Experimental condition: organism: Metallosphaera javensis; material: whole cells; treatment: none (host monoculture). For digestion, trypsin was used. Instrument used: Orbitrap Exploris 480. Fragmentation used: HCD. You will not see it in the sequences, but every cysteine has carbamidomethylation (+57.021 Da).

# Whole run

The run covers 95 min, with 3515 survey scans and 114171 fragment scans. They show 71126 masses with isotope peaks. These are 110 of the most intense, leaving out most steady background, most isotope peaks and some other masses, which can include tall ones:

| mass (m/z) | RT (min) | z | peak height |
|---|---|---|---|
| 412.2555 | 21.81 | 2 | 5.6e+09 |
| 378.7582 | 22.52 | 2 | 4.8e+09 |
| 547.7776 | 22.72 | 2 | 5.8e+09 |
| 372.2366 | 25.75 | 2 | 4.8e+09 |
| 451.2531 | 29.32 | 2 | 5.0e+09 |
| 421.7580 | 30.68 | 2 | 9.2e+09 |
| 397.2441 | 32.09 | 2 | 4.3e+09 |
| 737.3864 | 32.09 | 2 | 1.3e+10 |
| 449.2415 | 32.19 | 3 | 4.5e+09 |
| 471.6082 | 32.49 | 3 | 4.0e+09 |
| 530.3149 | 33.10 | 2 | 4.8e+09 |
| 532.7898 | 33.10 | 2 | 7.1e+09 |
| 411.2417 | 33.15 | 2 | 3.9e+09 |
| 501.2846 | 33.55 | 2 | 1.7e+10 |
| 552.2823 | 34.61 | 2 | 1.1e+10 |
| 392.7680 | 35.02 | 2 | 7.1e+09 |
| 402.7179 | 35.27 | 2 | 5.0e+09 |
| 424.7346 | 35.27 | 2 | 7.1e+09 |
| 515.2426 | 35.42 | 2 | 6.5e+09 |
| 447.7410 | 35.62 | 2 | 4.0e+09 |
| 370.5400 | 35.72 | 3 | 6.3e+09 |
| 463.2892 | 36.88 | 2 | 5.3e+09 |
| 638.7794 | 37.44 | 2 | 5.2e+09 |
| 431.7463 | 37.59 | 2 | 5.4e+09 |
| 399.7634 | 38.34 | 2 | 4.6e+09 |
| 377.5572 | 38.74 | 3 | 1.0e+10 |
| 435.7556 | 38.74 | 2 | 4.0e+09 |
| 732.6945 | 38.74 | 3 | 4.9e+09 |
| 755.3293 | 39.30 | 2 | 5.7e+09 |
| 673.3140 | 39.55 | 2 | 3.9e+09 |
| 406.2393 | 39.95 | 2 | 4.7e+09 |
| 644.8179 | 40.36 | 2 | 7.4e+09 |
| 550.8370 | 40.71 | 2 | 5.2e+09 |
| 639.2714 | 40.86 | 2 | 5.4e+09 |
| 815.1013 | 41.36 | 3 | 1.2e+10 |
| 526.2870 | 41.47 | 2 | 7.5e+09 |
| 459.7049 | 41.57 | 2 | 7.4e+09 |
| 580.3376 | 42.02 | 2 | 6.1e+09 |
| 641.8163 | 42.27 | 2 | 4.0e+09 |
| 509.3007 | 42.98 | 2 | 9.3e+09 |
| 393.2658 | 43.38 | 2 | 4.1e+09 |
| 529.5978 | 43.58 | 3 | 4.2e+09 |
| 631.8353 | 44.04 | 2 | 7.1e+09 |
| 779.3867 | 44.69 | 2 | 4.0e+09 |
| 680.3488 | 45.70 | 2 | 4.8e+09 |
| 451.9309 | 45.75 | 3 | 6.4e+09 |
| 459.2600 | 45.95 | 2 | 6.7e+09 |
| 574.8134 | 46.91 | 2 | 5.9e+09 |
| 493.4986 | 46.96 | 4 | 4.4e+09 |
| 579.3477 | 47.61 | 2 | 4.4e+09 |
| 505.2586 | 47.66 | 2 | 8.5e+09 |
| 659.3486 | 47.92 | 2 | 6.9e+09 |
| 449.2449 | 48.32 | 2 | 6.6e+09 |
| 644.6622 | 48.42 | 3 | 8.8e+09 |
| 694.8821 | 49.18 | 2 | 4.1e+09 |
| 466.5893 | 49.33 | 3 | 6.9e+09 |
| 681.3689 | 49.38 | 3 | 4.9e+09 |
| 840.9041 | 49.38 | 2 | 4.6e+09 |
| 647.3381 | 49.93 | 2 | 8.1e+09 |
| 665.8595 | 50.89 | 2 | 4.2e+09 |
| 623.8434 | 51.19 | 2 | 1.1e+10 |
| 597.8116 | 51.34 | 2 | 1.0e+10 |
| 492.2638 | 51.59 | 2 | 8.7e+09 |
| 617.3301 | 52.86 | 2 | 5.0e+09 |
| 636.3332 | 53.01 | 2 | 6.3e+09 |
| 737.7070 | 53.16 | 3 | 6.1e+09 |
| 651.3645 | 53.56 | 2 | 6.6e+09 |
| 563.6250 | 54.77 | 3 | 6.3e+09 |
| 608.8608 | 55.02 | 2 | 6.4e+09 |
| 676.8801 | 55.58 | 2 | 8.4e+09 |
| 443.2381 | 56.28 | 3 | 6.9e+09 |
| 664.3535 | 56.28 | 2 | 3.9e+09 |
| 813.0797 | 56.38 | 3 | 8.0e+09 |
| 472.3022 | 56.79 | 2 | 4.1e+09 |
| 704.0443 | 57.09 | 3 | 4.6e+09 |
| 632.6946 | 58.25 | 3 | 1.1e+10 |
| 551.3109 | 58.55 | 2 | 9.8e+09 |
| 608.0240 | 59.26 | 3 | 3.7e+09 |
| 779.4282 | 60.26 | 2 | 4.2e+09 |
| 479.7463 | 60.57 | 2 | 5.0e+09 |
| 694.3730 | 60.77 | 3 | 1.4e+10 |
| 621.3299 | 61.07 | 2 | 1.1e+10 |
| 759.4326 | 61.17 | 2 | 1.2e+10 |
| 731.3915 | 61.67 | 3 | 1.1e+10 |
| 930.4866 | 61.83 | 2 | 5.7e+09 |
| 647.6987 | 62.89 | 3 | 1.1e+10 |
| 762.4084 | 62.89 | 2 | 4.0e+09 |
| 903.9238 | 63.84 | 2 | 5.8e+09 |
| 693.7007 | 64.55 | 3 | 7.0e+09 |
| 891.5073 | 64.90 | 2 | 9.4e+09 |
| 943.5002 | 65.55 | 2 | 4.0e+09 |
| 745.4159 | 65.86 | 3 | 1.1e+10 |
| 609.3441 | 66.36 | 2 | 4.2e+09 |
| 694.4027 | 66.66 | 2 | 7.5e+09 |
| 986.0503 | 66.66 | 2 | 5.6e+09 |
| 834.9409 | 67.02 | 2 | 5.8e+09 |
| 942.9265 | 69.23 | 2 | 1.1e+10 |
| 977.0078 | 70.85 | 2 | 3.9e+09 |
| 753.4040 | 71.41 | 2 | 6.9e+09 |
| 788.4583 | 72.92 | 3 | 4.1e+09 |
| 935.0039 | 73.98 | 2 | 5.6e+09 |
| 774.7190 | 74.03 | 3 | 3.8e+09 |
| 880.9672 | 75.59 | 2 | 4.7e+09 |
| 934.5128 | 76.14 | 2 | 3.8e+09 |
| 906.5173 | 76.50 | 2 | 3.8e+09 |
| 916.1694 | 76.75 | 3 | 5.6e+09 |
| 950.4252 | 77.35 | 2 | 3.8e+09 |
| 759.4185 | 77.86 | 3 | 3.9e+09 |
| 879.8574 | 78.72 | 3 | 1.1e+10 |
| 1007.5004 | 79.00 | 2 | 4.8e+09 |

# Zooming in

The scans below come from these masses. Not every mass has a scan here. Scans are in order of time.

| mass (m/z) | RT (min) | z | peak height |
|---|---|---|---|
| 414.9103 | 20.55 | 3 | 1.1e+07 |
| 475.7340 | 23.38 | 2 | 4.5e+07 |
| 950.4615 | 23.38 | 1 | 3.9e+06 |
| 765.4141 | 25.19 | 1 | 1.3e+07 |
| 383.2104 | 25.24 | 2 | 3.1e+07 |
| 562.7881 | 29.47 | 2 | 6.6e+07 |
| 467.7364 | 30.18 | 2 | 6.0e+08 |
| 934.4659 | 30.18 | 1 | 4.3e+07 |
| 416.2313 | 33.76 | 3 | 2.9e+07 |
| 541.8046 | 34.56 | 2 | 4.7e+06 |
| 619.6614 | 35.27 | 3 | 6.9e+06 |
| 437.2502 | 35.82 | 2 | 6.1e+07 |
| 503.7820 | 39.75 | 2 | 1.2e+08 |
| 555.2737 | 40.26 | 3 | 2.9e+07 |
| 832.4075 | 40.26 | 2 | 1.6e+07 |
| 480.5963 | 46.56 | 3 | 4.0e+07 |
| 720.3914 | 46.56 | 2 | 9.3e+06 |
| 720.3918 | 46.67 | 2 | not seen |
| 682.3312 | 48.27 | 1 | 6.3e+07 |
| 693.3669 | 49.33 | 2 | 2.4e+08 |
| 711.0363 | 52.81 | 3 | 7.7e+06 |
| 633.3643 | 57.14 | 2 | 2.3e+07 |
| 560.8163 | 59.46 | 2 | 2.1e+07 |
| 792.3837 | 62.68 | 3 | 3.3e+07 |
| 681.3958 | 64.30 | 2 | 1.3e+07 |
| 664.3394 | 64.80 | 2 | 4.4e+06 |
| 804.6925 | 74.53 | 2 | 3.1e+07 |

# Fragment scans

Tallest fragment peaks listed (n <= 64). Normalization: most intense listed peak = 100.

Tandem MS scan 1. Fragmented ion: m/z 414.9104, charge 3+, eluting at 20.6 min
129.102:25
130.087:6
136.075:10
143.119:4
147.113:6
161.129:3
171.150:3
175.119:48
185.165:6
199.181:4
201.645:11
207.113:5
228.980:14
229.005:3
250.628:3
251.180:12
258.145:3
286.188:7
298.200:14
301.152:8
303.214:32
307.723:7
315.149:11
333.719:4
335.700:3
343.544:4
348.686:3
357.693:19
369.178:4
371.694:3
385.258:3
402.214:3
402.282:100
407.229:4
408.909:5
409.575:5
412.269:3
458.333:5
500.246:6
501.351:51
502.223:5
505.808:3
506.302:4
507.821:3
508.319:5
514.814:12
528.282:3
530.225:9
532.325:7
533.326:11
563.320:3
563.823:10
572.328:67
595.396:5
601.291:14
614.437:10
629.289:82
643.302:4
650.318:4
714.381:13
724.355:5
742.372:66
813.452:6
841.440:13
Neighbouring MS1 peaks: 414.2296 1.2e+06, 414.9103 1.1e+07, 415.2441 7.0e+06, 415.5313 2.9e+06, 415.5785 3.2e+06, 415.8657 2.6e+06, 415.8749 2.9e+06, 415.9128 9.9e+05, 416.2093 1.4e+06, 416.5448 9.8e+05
Assignments:
175.119 → y1 +R
303.214 → y2 +K
402.282 → y3 +V
201.645 → y3 2+
501.351 → y4 +V
251.180 → y4 2+
614.437 → y5 +L
307.723 → y5 2+
500.246 → b4
250.628 → b4 2+
629.289 → b5 +E
315.149 → b5 2+
742.372 → b6 +L
371.694 → b6 2+
841.440 → b7 +V
286.188 → y2-NH3
385.258 → y3-NH3
724.355 → b6-H2O
601.291 → a5
714.381 → a6
813.452 → a7
408.909 → precursor-H2O 3+
Possible sequences: {"IDRDELVVKR": "very strong, 99%"}

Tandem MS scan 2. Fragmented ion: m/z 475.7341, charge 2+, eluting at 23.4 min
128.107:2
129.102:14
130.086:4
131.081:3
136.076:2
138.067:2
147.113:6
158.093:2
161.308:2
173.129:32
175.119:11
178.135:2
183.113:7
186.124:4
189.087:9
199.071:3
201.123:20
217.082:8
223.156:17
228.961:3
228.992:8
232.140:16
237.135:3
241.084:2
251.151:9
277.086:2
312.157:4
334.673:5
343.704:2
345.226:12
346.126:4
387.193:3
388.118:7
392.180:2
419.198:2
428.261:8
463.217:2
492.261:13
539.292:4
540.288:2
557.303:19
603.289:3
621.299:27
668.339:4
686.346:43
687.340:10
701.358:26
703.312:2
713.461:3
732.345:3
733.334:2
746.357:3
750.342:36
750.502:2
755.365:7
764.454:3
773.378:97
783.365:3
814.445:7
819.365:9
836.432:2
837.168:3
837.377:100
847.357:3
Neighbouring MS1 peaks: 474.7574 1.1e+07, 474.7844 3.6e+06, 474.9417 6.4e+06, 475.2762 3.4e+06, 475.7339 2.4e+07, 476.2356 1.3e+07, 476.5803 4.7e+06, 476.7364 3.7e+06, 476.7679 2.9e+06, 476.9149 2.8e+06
Assignments:
175.119 → y1 +R
232.140 → y2 +G
345.226 → y3 +L
492.261 → y4 +M(ox)
621.299 → y5 +E
750.342 → y6 +E
837.377 → y7 +S
419.198 → y7 2+
201.123 → b2 +IS
158.093 → y1-NH3
428.261 → y4-CH4SO
557.303 → y5-CH4SO
603.289 → y5-H2O
686.346 → y6-CH4SO
732.345 → y6-H2O
773.378 → y7-CH4SO
819.365 → y7-H2O
387.193 → y7-CH4SO 2+
183.113 → b2-H2O
312.157 → b3-H2O
173.129 → a2
189.087 → int. SE-CO
199.071 → int. SE-H2O
217.082 → int. SE
277.086 → int. EM(ox)
346.126 → int. SEE
Possible sequences: {"ISEEM(ox)LGR": "very strong, 99%"}

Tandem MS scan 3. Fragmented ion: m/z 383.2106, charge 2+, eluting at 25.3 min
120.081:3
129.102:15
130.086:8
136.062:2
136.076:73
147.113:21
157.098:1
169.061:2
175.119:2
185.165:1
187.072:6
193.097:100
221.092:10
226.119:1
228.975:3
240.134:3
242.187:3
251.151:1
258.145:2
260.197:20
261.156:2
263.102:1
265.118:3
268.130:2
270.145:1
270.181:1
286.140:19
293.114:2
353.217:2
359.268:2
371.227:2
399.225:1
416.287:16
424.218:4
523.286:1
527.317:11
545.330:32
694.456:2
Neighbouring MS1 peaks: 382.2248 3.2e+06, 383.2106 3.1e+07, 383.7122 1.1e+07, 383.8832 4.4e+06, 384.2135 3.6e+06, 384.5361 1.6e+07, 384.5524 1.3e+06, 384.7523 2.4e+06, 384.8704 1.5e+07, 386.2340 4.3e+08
Assignments:
147.113 → y1 +K
260.197 → y2 +I
359.268 → y3 +V
416.287 → y4 +G
545.330 → y5 +E
221.092 → b2 +GY
129.102 → y1-H2O
130.086 → y1-NH3
242.187 → y2-H2O
527.317 → y5-H2O
193.097 → a2
157.098 → int. GV
169.061 → int. EG-H2O
187.072 → int. EG
265.118 → int. YE-CO
268.130 → int. EGV-H2O
270.181 → int. GVI
286.140 → int. EGV
293.114 → int. YE
399.225 → int. EGVI
136.076 → Imm-Y
Possible sequences: {"GYEGVIK": "strong, 85%"}

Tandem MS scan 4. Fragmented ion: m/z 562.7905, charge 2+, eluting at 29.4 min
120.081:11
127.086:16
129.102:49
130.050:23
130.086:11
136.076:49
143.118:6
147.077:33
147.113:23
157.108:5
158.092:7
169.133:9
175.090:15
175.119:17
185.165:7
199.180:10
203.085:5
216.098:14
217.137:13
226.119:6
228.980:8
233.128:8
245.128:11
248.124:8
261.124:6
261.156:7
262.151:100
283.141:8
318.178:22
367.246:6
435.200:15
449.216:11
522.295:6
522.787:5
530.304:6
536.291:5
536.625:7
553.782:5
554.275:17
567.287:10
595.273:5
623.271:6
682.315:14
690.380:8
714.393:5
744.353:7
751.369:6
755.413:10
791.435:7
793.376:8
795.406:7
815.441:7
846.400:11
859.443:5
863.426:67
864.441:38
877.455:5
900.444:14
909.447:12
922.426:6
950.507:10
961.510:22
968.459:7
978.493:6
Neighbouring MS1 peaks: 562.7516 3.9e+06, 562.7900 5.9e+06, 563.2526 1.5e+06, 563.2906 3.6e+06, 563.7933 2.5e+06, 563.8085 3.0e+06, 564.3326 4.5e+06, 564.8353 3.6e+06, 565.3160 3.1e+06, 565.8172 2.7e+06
Assignments:
175.119 → y1 +R
262.151 → y2 +S
690.380 → y6
435.200 → b3 +RYD
863.426 → b7
157.108 → y1-H2O
158.092 → y1-NH3
846.400 → b7-NH3
553.782 → precursor-H2O 2+
554.275 → precursor-NH3 2+
136.076 → Imm-Y
Possible sequences: {"RYDLSLDSR": "very strong, 98%"}

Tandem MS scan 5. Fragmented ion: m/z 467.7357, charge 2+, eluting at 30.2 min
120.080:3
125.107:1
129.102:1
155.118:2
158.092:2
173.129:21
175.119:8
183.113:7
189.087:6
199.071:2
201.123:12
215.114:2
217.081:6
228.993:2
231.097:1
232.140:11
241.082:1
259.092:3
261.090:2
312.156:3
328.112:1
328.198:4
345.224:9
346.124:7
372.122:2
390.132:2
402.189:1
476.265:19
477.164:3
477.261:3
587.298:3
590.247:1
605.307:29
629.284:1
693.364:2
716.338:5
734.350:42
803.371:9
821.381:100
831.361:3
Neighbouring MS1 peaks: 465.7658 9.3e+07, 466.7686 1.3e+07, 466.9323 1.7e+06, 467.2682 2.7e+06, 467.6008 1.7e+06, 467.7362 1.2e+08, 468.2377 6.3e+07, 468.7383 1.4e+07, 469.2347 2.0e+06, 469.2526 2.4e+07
Against scan 2, this peptide measures about 16.00 Da lighter. Recurring here: scan 2's b2, y1, y2 and y3. Moved by the same mass: that scan's y4 to 476.265, y5 to 605.307, y6 to 734.350, y7 to 821.381.
Assignments:
175.119 → y1 +R
232.140 → y2 +G
345.224 → y3 +L
476.265 → y4 +M
605.307 → y5 +E
734.350 → y6 +E
821.381 → y7 +S
201.123 → b2 +IS
590.247 → b5 +EEM
158.092 → y1-NH3
215.114 → y2-NH3
328.198 → y3-NH3
587.298 → y5-H2O
716.338 → y6-H2O
803.371 → y7-H2O
402.189 → y7-H2O 2+
183.113 → b2-H2O
312.156 → b3-H2O
173.129 → a2
189.087 → int. SE-CO
199.071 → int. SE-H2O
217.081 → int. SE
231.097 → int. EE-CO
241.082 → int. EE-H2O
259.092 → int. EE
261.090 → int. EM
328.112 → int. SEE-H2O
346.124 → int. SEE
372.122 → int. EEM-H2O
390.132 → int. EEM
477.164 → int. SEEM
Possible sequences: {"ISEEMLGR": "very strong, 99%"}

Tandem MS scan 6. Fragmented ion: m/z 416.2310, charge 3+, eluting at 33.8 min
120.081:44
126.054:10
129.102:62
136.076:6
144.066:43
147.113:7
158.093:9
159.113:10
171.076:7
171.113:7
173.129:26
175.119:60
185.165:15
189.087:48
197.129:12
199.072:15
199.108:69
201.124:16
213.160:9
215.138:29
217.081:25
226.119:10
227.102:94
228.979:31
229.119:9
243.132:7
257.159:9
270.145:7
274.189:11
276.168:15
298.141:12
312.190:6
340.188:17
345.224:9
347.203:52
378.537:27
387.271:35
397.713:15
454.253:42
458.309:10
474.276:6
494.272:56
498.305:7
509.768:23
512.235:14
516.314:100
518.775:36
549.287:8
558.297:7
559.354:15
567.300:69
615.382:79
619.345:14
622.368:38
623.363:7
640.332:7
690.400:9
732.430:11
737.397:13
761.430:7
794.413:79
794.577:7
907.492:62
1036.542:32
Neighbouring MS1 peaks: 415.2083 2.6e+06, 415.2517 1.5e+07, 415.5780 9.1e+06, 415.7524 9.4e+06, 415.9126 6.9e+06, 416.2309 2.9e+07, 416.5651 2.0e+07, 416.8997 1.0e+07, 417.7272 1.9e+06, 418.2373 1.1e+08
Assignments:
175.119 → y1 +R
276.168 → y2 +T
347.203 → y3 +A
494.272 → y4 +F
622.368 → y5 +K
737.397 → y6 +D
794.413 → y7 +G
397.713 → y7 2+
907.492 → y8 +I
454.253 → y8 2+
1036.542 → y9 +E
518.775 → y9 2+
567.300 → y10 2+ +P
378.537 → y10 3+
340.188 → b3 +IPE
158.093 → y1-NH3
509.768 → y9-H2O 2+
558.297 → y10-H2O 2+
312.190 → a3
171.113 → int. IG
199.108 → int. PE-CO
215.138 → int. EI-CO
227.102 → int. PE
243.132 → int. EI
512.235 → int. PEIGD
640.332 → int. PEIGDK
120.081 → Imm-F
Possible sequences: {"IPEIGDKFATR": "very strong, 99%"}

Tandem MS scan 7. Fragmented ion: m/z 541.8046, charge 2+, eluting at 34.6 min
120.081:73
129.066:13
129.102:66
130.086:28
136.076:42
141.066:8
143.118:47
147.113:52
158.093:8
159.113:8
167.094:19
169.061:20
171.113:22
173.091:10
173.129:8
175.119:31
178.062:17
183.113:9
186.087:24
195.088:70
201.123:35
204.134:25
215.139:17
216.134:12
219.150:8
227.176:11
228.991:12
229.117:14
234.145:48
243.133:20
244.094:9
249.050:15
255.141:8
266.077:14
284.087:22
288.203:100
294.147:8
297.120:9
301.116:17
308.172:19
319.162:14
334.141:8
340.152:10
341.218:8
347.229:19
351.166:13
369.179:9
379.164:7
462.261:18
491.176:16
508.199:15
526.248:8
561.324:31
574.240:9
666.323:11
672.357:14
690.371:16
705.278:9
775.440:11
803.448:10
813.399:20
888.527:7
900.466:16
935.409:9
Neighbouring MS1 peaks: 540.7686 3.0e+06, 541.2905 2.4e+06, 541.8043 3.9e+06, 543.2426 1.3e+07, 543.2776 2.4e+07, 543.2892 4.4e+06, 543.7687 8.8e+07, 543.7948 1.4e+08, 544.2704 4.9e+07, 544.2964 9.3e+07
Assignments:
147.113 → y1 +K
204.134 → y2 +G
319.162 → y3 +D
775.440 → y7
888.527 → y8 +I
195.088 → b2 +GH
308.172 → b3 +I
129.102 → y1-H2O
130.086 → y1-NH3
167.094 → a2
Possible sequences: {"GHILLMVDGK": "very strong, 99%"}

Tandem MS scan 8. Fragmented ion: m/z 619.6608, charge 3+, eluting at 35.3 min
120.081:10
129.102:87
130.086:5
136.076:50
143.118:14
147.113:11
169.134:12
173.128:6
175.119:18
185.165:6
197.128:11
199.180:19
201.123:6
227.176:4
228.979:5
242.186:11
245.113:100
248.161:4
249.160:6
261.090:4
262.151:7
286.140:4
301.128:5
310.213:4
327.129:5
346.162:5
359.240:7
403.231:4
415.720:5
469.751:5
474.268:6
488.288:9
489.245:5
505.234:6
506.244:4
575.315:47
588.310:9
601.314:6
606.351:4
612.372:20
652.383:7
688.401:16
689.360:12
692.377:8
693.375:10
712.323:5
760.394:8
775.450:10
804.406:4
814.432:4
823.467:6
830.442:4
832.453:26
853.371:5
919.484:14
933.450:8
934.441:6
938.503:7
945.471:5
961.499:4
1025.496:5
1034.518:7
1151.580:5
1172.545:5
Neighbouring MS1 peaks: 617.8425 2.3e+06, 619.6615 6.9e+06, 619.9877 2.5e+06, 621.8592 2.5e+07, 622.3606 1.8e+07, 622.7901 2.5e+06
Assignments:
175.119 → y1 +R
359.240 → y3 +LA
488.288 → y4 +E
575.315 → y5 +S
688.401 → y6 +L
832.453 → y8 +GS
227.176 → b2 +LL
169.134 → b3-H2O 2+
1151.580 → b11-H2O
199.180 → a2
327.129 → int. PND
Possible sequences: {"LLKNEPNDTGSLSELAR": "strong, 90%"}

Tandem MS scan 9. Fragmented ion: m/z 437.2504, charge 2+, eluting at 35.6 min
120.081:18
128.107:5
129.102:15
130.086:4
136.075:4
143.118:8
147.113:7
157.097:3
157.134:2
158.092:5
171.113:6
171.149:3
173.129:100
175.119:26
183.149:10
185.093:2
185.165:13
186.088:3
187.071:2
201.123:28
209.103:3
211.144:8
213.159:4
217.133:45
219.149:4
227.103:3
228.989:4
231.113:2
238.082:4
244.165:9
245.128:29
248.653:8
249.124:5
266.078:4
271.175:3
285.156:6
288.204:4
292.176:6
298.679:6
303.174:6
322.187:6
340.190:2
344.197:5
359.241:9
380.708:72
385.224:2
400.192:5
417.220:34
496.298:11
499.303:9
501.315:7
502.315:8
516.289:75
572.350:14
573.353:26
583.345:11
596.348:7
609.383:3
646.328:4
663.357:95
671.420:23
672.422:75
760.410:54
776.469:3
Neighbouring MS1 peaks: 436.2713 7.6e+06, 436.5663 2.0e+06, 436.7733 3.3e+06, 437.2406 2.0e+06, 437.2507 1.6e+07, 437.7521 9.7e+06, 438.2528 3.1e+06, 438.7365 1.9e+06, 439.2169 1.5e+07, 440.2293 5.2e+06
Assignments:
175.119 → y1 +R
303.174 → y3 +GA
417.220 → y4 +N
516.289 → y5 +V
663.357 → y6 +F
760.410 → y7 +P
380.708 → y7 2+
211.144 → b2 +IP
158.092 → y1-NH3
400.192 → y4-NH3
646.328 → y6-NH3
183.149 → a2
217.133 → int. PF-CO
245.128 → int. PF
344.197 → int. PFV
120.081 → Imm-F
Possible sequences: {"IPFVNGAR": "very strong, 98%"}

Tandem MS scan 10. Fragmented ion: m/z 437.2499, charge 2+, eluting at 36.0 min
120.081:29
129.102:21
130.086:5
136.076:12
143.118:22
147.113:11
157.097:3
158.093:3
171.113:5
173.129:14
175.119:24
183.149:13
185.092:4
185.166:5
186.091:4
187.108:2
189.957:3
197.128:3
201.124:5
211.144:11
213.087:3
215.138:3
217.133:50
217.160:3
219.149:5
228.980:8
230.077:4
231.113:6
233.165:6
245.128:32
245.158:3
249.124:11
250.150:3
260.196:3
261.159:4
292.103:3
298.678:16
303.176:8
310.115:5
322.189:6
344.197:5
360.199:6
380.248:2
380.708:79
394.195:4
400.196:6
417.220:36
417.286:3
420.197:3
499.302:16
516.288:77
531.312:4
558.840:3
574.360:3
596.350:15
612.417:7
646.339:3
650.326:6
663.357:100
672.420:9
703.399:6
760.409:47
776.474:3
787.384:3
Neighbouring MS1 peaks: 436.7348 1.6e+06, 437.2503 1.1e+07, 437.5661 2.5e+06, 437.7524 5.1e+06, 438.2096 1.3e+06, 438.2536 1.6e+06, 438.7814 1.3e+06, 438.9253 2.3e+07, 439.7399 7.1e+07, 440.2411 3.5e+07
The same precursor as scan 9 and at about the same time. Recurring here: that scan's b2, y1, y3, y4, y5, y6, y7 and y7 2+.
Assignments:
175.119 → y1 +R
303.176 → y3 +GA
417.220 → y4 +N
516.288 → y5 +V
663.357 → y6 +F
760.409 → y7 +P
380.708 → y7 2+
211.144 → b2 +IP
158.093 → y1-NH3
400.196 → y4-NH3
183.149 → a2
217.133 → int. PF-CO
245.128 → int. PF
344.197 → int. PFV
120.081 → Imm-F
Possible sequences: {"IPFVNGAR": "strong, 95%"}

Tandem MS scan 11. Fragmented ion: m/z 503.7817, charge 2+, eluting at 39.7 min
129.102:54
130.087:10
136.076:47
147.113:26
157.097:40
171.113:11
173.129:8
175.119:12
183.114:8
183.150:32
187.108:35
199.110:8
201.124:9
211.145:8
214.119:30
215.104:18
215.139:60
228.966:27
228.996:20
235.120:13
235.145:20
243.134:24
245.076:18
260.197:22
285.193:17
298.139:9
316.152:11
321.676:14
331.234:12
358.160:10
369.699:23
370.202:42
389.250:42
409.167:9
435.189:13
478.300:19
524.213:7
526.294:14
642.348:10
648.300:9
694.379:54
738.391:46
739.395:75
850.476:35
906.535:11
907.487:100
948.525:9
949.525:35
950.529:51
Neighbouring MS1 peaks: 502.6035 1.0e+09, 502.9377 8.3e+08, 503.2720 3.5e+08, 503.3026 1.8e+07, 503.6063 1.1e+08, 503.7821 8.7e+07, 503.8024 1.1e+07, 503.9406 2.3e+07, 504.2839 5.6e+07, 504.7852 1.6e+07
Assignments:
147.113 → y1 +K
260.197 → y2 +L
331.234 → y3 +A
478.300 → y4 +F
694.379 → y6 +SE
850.476 → y8 +GV
907.487 → y9 +G
157.097 → b2 +VG
214.119 → b3 +G
130.087 → y1-NH3
129.102 → a2
298.139 → int. VSE-H2O
316.152 → int. VSE
435.189 → int. SEFA
Possible sequences: {"VGGVSEFALK": "very strong, 99%"}
Looks chimeric with: IEDVTPIPHDTIR [z=3] - y1 175.119, b2 243.134, b3 358.160, y3 389.250, y6 738.391, y8 948.525

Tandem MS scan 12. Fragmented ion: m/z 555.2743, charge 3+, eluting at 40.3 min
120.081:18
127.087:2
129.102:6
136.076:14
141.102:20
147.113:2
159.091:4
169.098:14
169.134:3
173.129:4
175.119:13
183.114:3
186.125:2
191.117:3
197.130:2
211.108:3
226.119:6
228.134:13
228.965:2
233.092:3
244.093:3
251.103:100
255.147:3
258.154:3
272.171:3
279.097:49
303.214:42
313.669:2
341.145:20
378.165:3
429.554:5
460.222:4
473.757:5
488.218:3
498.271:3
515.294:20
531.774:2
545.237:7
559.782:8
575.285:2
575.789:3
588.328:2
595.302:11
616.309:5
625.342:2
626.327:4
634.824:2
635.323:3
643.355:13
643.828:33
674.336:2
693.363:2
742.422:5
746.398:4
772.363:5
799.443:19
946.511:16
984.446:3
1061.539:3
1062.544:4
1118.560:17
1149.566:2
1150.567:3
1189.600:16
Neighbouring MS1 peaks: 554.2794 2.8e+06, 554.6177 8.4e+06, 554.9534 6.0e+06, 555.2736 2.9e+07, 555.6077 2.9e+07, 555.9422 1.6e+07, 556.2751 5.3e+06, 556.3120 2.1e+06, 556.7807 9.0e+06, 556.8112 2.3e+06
Assignments:
175.119 → y1 +R
303.214 → y2 +K
515.294 → y4 +PD
258.154 → y4 2+
643.355 → y5 +Q
742.422 → y6 +V
799.443 → y7 +G
946.511 → y8 +F
473.757 → y8 2+
1061.539 → y9 +D
1118.560 → y10 +G
559.782 → y10 2+
1189.600 → y11 +A
595.302 → y11 2+
643.828 → y12 2+ +P
429.554 → y12 3+
693.363 → y13 2+ +V
279.097 → b2 +DY
378.165 → b3 +V
498.271 → y4-NH3
625.342 → y5-H2O
626.327 → y5-NH3
313.669 → y5-NH3 2+
634.824 → y12-H2O 2+
251.103 → a2
141.102 → int. PA-CO
169.098 → int. PA
169.134 → int. VP-CO
197.130 → int. VP
226.119 → int. QP
228.134 → int. VQ
244.093 → int. AGD
341.145 → int. QPD
488.218 → int. PAGDF
545.237 → int. PAGDFG
120.081 → Imm-F
136.076 → Imm-Y
635.323 → y12-H2O 2+ isotope
Possible sequences: {"DYVPAGDFGVQPDKR": "very strong, 99%"}

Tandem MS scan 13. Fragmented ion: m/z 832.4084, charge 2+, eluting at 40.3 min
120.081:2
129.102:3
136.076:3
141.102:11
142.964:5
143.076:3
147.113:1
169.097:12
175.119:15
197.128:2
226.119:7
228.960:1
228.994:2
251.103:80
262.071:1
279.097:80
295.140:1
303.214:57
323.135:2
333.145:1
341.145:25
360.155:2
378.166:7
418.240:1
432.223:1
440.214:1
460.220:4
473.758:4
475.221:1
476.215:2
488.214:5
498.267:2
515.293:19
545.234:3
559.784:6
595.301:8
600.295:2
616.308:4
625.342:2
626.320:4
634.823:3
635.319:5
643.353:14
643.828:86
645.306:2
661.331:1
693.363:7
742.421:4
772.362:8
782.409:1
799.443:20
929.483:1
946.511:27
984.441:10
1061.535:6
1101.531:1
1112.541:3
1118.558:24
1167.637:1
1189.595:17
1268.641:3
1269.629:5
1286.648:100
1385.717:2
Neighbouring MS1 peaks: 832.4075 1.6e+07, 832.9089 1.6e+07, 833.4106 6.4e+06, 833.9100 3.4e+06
The same neutral mass as scan 12, in a different charge state and at about the same time. Shared peaks include scan 12's y8 2+, y9, y10, y10 2+, y11, y11 2+, y12 2+ and y13 2+.
Assignments:
175.119 → y1 +R
303.214 → y2 +K
418.240 → y3 +D
515.293 → y4 +P
643.353 → y5 +Q
742.421 → y6 +V
799.443 → y7 +G
946.511 → y8 +F
473.758 → y8 2+
1061.535 → y9 +D
1118.558 → y10 +G
559.784 → y10 2+
1189.595 → y11 +A
595.301 → y11 2+
1286.648 → y12 +P
643.828 → y12 2+
1385.717 → y13 +V
693.363 → y13 2+
279.097 → b2 +DY
378.166 → b3 +V
475.221 → b4 +P
498.267 → y4-NH3
625.342 → y5-H2O
626.320 → y5-NH3
782.409 → y7-NH3
929.483 → y8-NH3
1101.531 → y10-NH3
1268.641 → y12-H2O
1269.629 → y12-NH3
634.823 → y12-H2O 2+
635.319 → y12-NH3 2+
360.155 → b3-H2O
251.103 → a2
141.102 → int. PA-CO
169.097 → int. PA
197.128 → int. VP
226.119 → int. QP
341.145 → int. QPD
432.223 → int. FGVQ
440.214 → int. VQPD
488.214 → int. PAGDF
545.234 → int. PAGDFG
120.081 → Imm-F
136.076 → Imm-Y
Possible sequences: {"DYVPAGDFGVQPDKR": "very strong, 99%"}

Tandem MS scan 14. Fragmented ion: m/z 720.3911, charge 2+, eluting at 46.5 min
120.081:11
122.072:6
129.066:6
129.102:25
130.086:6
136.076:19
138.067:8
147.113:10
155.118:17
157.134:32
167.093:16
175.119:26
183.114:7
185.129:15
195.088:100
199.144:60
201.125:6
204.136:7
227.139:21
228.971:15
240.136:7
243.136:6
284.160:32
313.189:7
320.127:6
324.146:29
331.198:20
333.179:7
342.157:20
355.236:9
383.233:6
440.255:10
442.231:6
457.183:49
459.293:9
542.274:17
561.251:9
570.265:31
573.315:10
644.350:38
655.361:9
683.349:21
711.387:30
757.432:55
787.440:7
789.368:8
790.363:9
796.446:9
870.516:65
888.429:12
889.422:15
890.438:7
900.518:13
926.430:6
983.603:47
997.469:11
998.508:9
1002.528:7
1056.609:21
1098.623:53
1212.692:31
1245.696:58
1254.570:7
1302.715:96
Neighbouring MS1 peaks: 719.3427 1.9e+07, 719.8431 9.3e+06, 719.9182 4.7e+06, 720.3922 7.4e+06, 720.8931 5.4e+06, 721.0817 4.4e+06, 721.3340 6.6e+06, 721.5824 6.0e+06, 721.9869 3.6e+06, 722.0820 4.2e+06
Assignments:
175.119 → y1 +R
573.315 → y5
644.350 → y6 +A
757.432 → y7 +I
870.516 → y8 +I
983.603 → y9 +I
1098.623 → y10 +D
1245.696 → y11 +F
1302.715 → y12 +G
195.088 → b2 +HG
342.157 → b3 +F
457.183 → b4 +D
570.265 → b5 +I
683.349 → b6 +I
324.146 → b3-H2O
167.093 → a2
542.274 → a5
655.361 → a6
711.387 → precursor-H2O 2+
157.134 → int. IA-CO
185.129 → int. IA
320.127 → int. GFD
120.081 → Imm-F
Possible sequences: {"HGFDIIIANNVAR": "very strong, 99%"}

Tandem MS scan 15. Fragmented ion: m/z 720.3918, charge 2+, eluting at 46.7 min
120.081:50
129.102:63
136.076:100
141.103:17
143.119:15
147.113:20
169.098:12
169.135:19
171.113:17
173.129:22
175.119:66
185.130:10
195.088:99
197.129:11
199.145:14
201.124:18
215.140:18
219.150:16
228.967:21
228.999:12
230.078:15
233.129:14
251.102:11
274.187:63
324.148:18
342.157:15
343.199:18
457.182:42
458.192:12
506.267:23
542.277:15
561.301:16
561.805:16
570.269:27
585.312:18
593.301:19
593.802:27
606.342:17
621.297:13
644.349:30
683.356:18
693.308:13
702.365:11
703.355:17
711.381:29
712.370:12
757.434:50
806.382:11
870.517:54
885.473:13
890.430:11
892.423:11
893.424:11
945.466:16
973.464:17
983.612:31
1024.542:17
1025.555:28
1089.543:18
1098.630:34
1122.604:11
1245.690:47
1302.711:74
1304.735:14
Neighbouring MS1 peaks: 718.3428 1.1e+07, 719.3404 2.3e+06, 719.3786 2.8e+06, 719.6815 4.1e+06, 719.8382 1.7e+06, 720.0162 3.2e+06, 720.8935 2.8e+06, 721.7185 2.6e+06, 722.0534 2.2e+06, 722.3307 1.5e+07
The same precursor as scan 14 and at about the same time. The peaks in common include scan 14's b6, y1, y6, y7, y8, y10, y11 and y12.
Assignments:
175.119 → y1 +R
644.349 → y6
757.434 → y7 +I
870.517 → y8 +I
1098.630 → y10 +DI
1245.690 → y11 +F
1302.711 → y12 +G
195.088 → b2 +HG
342.157 → b3 +F
457.182 → b4 +D
570.269 → b5 +I
683.356 → b6 +I
324.148 → b3-H2O
542.277 → a5
711.381 → precursor-H2O 2+
143.119 → int. VA-CO
171.113 → int. VA
185.130 → int. IA
120.081 → Imm-F
Possible sequences: {"HGFDIIIANNVAR": "very strong, 99%"}

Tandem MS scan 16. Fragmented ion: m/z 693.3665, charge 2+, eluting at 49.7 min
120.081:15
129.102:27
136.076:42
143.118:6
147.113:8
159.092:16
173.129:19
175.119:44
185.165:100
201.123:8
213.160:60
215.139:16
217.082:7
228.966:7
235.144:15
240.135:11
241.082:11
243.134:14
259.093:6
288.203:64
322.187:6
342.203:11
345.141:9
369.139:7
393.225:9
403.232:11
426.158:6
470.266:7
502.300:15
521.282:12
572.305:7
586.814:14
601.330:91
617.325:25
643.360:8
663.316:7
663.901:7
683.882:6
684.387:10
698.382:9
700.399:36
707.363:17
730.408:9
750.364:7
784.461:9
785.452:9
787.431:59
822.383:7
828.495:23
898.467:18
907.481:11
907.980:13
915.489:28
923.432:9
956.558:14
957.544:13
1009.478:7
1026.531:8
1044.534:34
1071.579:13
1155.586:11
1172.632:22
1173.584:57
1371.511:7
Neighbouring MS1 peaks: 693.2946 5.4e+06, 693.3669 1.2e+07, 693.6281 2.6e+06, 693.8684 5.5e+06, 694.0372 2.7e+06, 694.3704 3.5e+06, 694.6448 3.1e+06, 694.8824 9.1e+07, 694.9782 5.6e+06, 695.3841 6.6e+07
Assignments:
175.119 → y1 +R
288.203 → y2 +I
403.232 → y3 +D
502.300 → y4 +V
617.325 → y5 +D
730.408 → y6 +L
787.431 → y7 +G
915.489 → y8 +Q
1044.534 → y9 +E
1173.584 → y10 +E
213.160 → b2 +VL
342.203 → b3 +E
898.467 → y8-NH3
1026.531 → y9-H2O
185.165 → a2
215.139 → int. LE-CO
241.082 → int. EE-H2O
243.134 → int. LE
259.093 → int. EE
Possible sequences: {"VLEEQGLDVDIR": "very strong, 99%"}

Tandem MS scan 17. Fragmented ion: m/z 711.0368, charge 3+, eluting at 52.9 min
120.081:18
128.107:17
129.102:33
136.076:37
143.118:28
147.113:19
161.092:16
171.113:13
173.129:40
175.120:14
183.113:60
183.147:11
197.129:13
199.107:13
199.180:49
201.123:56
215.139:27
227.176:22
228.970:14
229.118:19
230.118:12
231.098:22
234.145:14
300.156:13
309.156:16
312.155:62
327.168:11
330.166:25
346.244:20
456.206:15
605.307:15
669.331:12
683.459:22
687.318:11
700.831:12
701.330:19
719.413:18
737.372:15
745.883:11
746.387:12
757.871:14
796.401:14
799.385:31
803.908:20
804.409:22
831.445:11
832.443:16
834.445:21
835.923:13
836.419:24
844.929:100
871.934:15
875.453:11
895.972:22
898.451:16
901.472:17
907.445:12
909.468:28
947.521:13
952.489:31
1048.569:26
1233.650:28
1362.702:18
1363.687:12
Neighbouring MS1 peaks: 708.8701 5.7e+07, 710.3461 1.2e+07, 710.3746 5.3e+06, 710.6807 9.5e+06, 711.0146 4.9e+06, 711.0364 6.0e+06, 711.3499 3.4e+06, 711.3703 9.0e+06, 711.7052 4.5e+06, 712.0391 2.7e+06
Assignments:
147.113 → y1 +K
346.244 → y3 +K(me)G
719.413 → y6 +EMI
834.445 → y7 +D
947.521 → y8 +L
1048.569 → y9 +T
1233.650 → y11 +GQ
1362.702 → y12 +E
745.883 → y13 2+ +Q
796.401 → y14 2+ +T
844.929 → y15 2+ +P
901.472 → y16 2+ +L
201.123 → b2 +VT
330.166 → b3 +E
898.451 → b8
129.102 → y1-H2O
737.372 → y13-NH3 2+
835.923 → y15-H2O 2+
836.419 → y15-NH3 2+
183.113 → b2-H2O
312.155 → b3-H2O
173.129 → a2
171.113 → int. PT-CO
197.129 → int. TL-H2O
199.107 → int. PT
215.139 → int. TL
229.118 → int. LD
231.098 → int. TE
309.156 → int. PTQ-H2O
327.168 → int. PTQ
456.206 → int. PTQE
746.387 → y13 2+ isotope
Possible sequences: {"VTELPTQEGQTLDEMIK(me)GK": "strong, 85%"}

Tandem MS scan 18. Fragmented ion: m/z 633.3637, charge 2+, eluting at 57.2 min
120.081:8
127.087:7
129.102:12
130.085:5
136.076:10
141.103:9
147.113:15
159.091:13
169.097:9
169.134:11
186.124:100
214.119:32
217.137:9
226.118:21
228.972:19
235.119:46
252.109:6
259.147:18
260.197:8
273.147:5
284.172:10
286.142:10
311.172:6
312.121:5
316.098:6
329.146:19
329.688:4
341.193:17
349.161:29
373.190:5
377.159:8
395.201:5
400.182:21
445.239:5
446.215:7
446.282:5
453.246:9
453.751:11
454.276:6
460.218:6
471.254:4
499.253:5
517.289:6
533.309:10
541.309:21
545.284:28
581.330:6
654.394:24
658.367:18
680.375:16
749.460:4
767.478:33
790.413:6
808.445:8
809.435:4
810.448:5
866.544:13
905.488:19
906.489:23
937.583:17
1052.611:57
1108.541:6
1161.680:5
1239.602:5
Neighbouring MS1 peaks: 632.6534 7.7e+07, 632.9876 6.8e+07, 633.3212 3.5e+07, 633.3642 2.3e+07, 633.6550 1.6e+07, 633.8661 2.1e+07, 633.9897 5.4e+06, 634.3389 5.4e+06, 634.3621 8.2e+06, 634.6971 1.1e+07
Assignments:
147.113 → y1 +K
284.172 → y2 +H
341.193 → y3 +G
454.276 → y4 +I
541.309 → y5 +S
654.394 → y6 +I
767.478 → y7 +I
866.544 → y8 +V
937.583 → y9 +A
1052.611 → y10 +D
214.119 → b2 +NV
329.146 → b3 +D
400.182 → b4 +A
499.253 → b5 +V
129.102 → y1-H2O
130.085 → y1-NH3
749.460 → y7-H2O
312.121 → b3-NH3
186.124 → a2
471.254 → a5
286.142 → int. VDA
395.201 → int. SIGH
Possible sequences: {"NVDAVIISIGHK": "very strong, 99%"}

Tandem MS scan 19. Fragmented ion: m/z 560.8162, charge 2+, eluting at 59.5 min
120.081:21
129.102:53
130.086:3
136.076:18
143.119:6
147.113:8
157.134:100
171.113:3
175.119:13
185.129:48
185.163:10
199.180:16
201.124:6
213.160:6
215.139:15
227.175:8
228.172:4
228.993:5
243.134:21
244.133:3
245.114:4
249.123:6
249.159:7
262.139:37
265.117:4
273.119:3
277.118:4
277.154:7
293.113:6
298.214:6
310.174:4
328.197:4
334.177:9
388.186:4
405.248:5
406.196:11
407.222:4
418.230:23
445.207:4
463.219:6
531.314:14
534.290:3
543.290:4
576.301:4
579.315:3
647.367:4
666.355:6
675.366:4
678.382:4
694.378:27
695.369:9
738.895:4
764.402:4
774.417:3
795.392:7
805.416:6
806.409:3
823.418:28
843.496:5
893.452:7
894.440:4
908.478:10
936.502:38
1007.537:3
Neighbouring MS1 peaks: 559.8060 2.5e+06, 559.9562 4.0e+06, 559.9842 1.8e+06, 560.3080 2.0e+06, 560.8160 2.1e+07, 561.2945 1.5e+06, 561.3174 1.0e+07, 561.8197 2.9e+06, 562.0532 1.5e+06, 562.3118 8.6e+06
Assignments:
262.139 → y2 +KD
418.230 → y4 +GV
531.314 → y5 +L
694.378 → y6 +Y
823.418 → y7 +E
936.502 → y8 +L
185.129 → b2 +AL
298.214 → b3 +L
245.114 → y2-NH3
805.416 → y7-H2O
157.134 → a2
143.119 → int. LG-CO
171.113 → int. LG
199.180 → int. LL-CO
215.139 → int. LE-CO
227.175 → int. LL
228.172 → int. VK
243.134 → int. LE
249.159 → int. YL-CO
265.117 → int. EY-CO
277.154 → int. YL
293.113 → int. EY
334.177 → int. YLG
388.186 → int. LEY-H2O
406.196 → int. LEY
463.219 → int. EYLG
136.076 → Imm-Y
Possible sequences: {"ALLEYLGVKD": "very strong, 99%"}

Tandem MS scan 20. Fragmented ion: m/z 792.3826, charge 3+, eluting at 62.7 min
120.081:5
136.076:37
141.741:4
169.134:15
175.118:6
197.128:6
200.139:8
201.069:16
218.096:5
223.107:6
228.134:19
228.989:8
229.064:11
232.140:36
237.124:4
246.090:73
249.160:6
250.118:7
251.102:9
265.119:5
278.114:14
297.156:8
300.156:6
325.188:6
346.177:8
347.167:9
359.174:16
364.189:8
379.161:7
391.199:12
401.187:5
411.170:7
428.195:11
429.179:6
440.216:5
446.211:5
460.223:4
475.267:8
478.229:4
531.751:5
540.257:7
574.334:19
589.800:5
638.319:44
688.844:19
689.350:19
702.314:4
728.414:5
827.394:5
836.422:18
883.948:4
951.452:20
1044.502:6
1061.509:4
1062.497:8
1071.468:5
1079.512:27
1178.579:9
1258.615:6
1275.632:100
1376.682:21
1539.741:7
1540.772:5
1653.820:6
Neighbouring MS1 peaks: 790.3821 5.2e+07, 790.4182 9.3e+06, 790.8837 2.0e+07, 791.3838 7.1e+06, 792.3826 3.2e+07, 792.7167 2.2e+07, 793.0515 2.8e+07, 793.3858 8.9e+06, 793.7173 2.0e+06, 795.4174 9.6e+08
Assignments:
175.118 → y1 +R
232.140 → y2 +G
347.167 → y3 +D
475.267 → y4 +K
574.334 → y5 +V
689.350 → y6 +D
836.422 → y7 +F
951.452 → y8 +D
1079.512 → y9 +Q
540.257 → y9 2+
1178.579 → y10 +V
589.800 → y10 2+
1275.632 → y11 +P
638.319 → y11 2+
1376.682 → y12 +T
688.844 → y12 2+
827.394 → y14 2+ +NY
883.948 → y15 2+ +L
246.090 → b2 +MN
359.174 → b3 +L
446.211 → b4 +S
1061.509 → y9-H2O
1062.497 → y9-NH3
531.751 → y9-NH3 2+
1258.615 → y11-NH3
229.064 → b2-NH3
428.195 → b4-H2O
429.179 → b4-NH3
218.096 → a2
169.134 → int. PV-CO
197.128 → int. PV
200.139 → int. NL-CO
223.107 → int. SY-CO
228.134 → int. NL
237.124 → int. YT-CO
250.118 → int. NY-CO
251.102 → int. SY
265.119 → int. YT
278.114 → int. NY
325.188 → int. PVQ
346.177 → int. LSY-H2O
364.189 → int. LSY
379.161 → int. NYT
391.199 → int. YLN
440.216 → int. PVQD
478.229 → int. NLSY
120.081 → Imm-F
136.076 → Imm-Y
Possible sequences: {"MNLSYLNYTPVQDFDVKDGR": "very strong, 99%"}

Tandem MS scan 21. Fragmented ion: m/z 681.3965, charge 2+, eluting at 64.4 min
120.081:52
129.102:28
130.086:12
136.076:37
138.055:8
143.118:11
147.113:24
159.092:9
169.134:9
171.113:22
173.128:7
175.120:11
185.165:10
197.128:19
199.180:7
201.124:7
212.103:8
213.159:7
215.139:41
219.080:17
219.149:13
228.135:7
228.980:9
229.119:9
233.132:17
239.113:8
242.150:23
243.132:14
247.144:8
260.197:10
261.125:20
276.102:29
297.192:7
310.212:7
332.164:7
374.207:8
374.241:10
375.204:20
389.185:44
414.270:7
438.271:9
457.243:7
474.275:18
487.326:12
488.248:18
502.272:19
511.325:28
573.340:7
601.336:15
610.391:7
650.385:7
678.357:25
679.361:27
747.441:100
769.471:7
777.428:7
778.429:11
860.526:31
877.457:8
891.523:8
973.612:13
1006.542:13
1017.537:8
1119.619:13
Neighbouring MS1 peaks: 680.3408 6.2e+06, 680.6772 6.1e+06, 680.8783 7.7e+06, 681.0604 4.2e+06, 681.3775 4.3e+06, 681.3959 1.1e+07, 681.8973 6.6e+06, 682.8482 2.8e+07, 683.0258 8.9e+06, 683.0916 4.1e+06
Assignments: no assignments
Possible sequences: no confident match

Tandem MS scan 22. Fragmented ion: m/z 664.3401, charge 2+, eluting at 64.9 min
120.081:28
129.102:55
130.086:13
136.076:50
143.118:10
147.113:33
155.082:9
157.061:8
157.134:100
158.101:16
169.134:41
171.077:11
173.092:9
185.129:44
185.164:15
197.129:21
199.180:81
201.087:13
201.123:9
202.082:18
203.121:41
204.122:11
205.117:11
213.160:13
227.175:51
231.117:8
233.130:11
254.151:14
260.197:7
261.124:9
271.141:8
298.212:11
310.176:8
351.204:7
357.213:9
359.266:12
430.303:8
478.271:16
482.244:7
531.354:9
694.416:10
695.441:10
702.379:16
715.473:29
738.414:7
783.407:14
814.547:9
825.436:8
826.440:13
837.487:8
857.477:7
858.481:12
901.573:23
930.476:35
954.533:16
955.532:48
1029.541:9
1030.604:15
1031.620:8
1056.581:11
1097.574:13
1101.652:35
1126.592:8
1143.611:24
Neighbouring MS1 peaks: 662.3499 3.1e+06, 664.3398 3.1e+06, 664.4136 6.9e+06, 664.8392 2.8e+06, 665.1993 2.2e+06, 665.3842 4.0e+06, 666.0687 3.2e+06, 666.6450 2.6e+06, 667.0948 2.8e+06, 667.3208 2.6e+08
Assignments:
147.113 → y1 +K
351.204 → y3 +GF
482.244 → y4 +M
783.407 → y7 +TSL
930.476 → y8 +F
1029.541 → y9 +V
1126.592 → y10 +P
202.082 → b2 +SN
129.102 → y1-H2O
130.086 → y1-NH3
271.141 → a3
120.081 → Imm-F
Possible sequences: {"SNPVFTSLMGFK": "strong, 90%"}

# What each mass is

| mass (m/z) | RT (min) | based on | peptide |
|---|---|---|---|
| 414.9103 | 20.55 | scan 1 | IDRDELVVKR |
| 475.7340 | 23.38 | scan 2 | ISEEM(ox)LGR |
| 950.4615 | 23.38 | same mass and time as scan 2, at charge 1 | ISEEM(ox)LGR |
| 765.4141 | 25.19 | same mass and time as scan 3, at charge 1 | GYEGVIK |
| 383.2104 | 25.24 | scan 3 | GYEGVIK |
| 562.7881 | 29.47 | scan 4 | RYDLSLDSR |
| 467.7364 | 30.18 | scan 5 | ISEEMLGR |
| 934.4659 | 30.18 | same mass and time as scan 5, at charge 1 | ISEEMLGR |
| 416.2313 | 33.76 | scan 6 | IPEIGDKFATR |
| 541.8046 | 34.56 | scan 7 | GHILLMVDGK |
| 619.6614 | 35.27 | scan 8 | LLKNEPNDTGSLSELAR |
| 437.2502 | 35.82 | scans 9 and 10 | IPFVNGAR |
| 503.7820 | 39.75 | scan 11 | VGGVSEFALK |
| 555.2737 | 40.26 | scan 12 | DYVPAGDFGVQPDKR |
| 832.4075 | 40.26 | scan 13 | DYVPAGDFGVQPDKR |
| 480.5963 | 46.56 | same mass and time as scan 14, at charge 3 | HGFDIIIANNVAR |
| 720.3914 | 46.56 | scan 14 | HGFDIIIANNVAR |
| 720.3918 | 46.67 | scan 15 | HGFDIIIANNVAR |
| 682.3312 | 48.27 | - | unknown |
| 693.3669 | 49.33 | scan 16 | VLEEQGLDVDIR |
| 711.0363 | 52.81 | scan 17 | VTELPTQEGQTLDEMIK(me)GK |
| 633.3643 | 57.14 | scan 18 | NVDAVIISIGHK |
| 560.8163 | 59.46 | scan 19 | ALLEYLGVKD |
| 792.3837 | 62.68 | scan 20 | MNLSYLNYTPVQDFDVKDGR |
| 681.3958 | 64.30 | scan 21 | unknown |
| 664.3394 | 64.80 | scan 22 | SNPVFTSLMGFK |
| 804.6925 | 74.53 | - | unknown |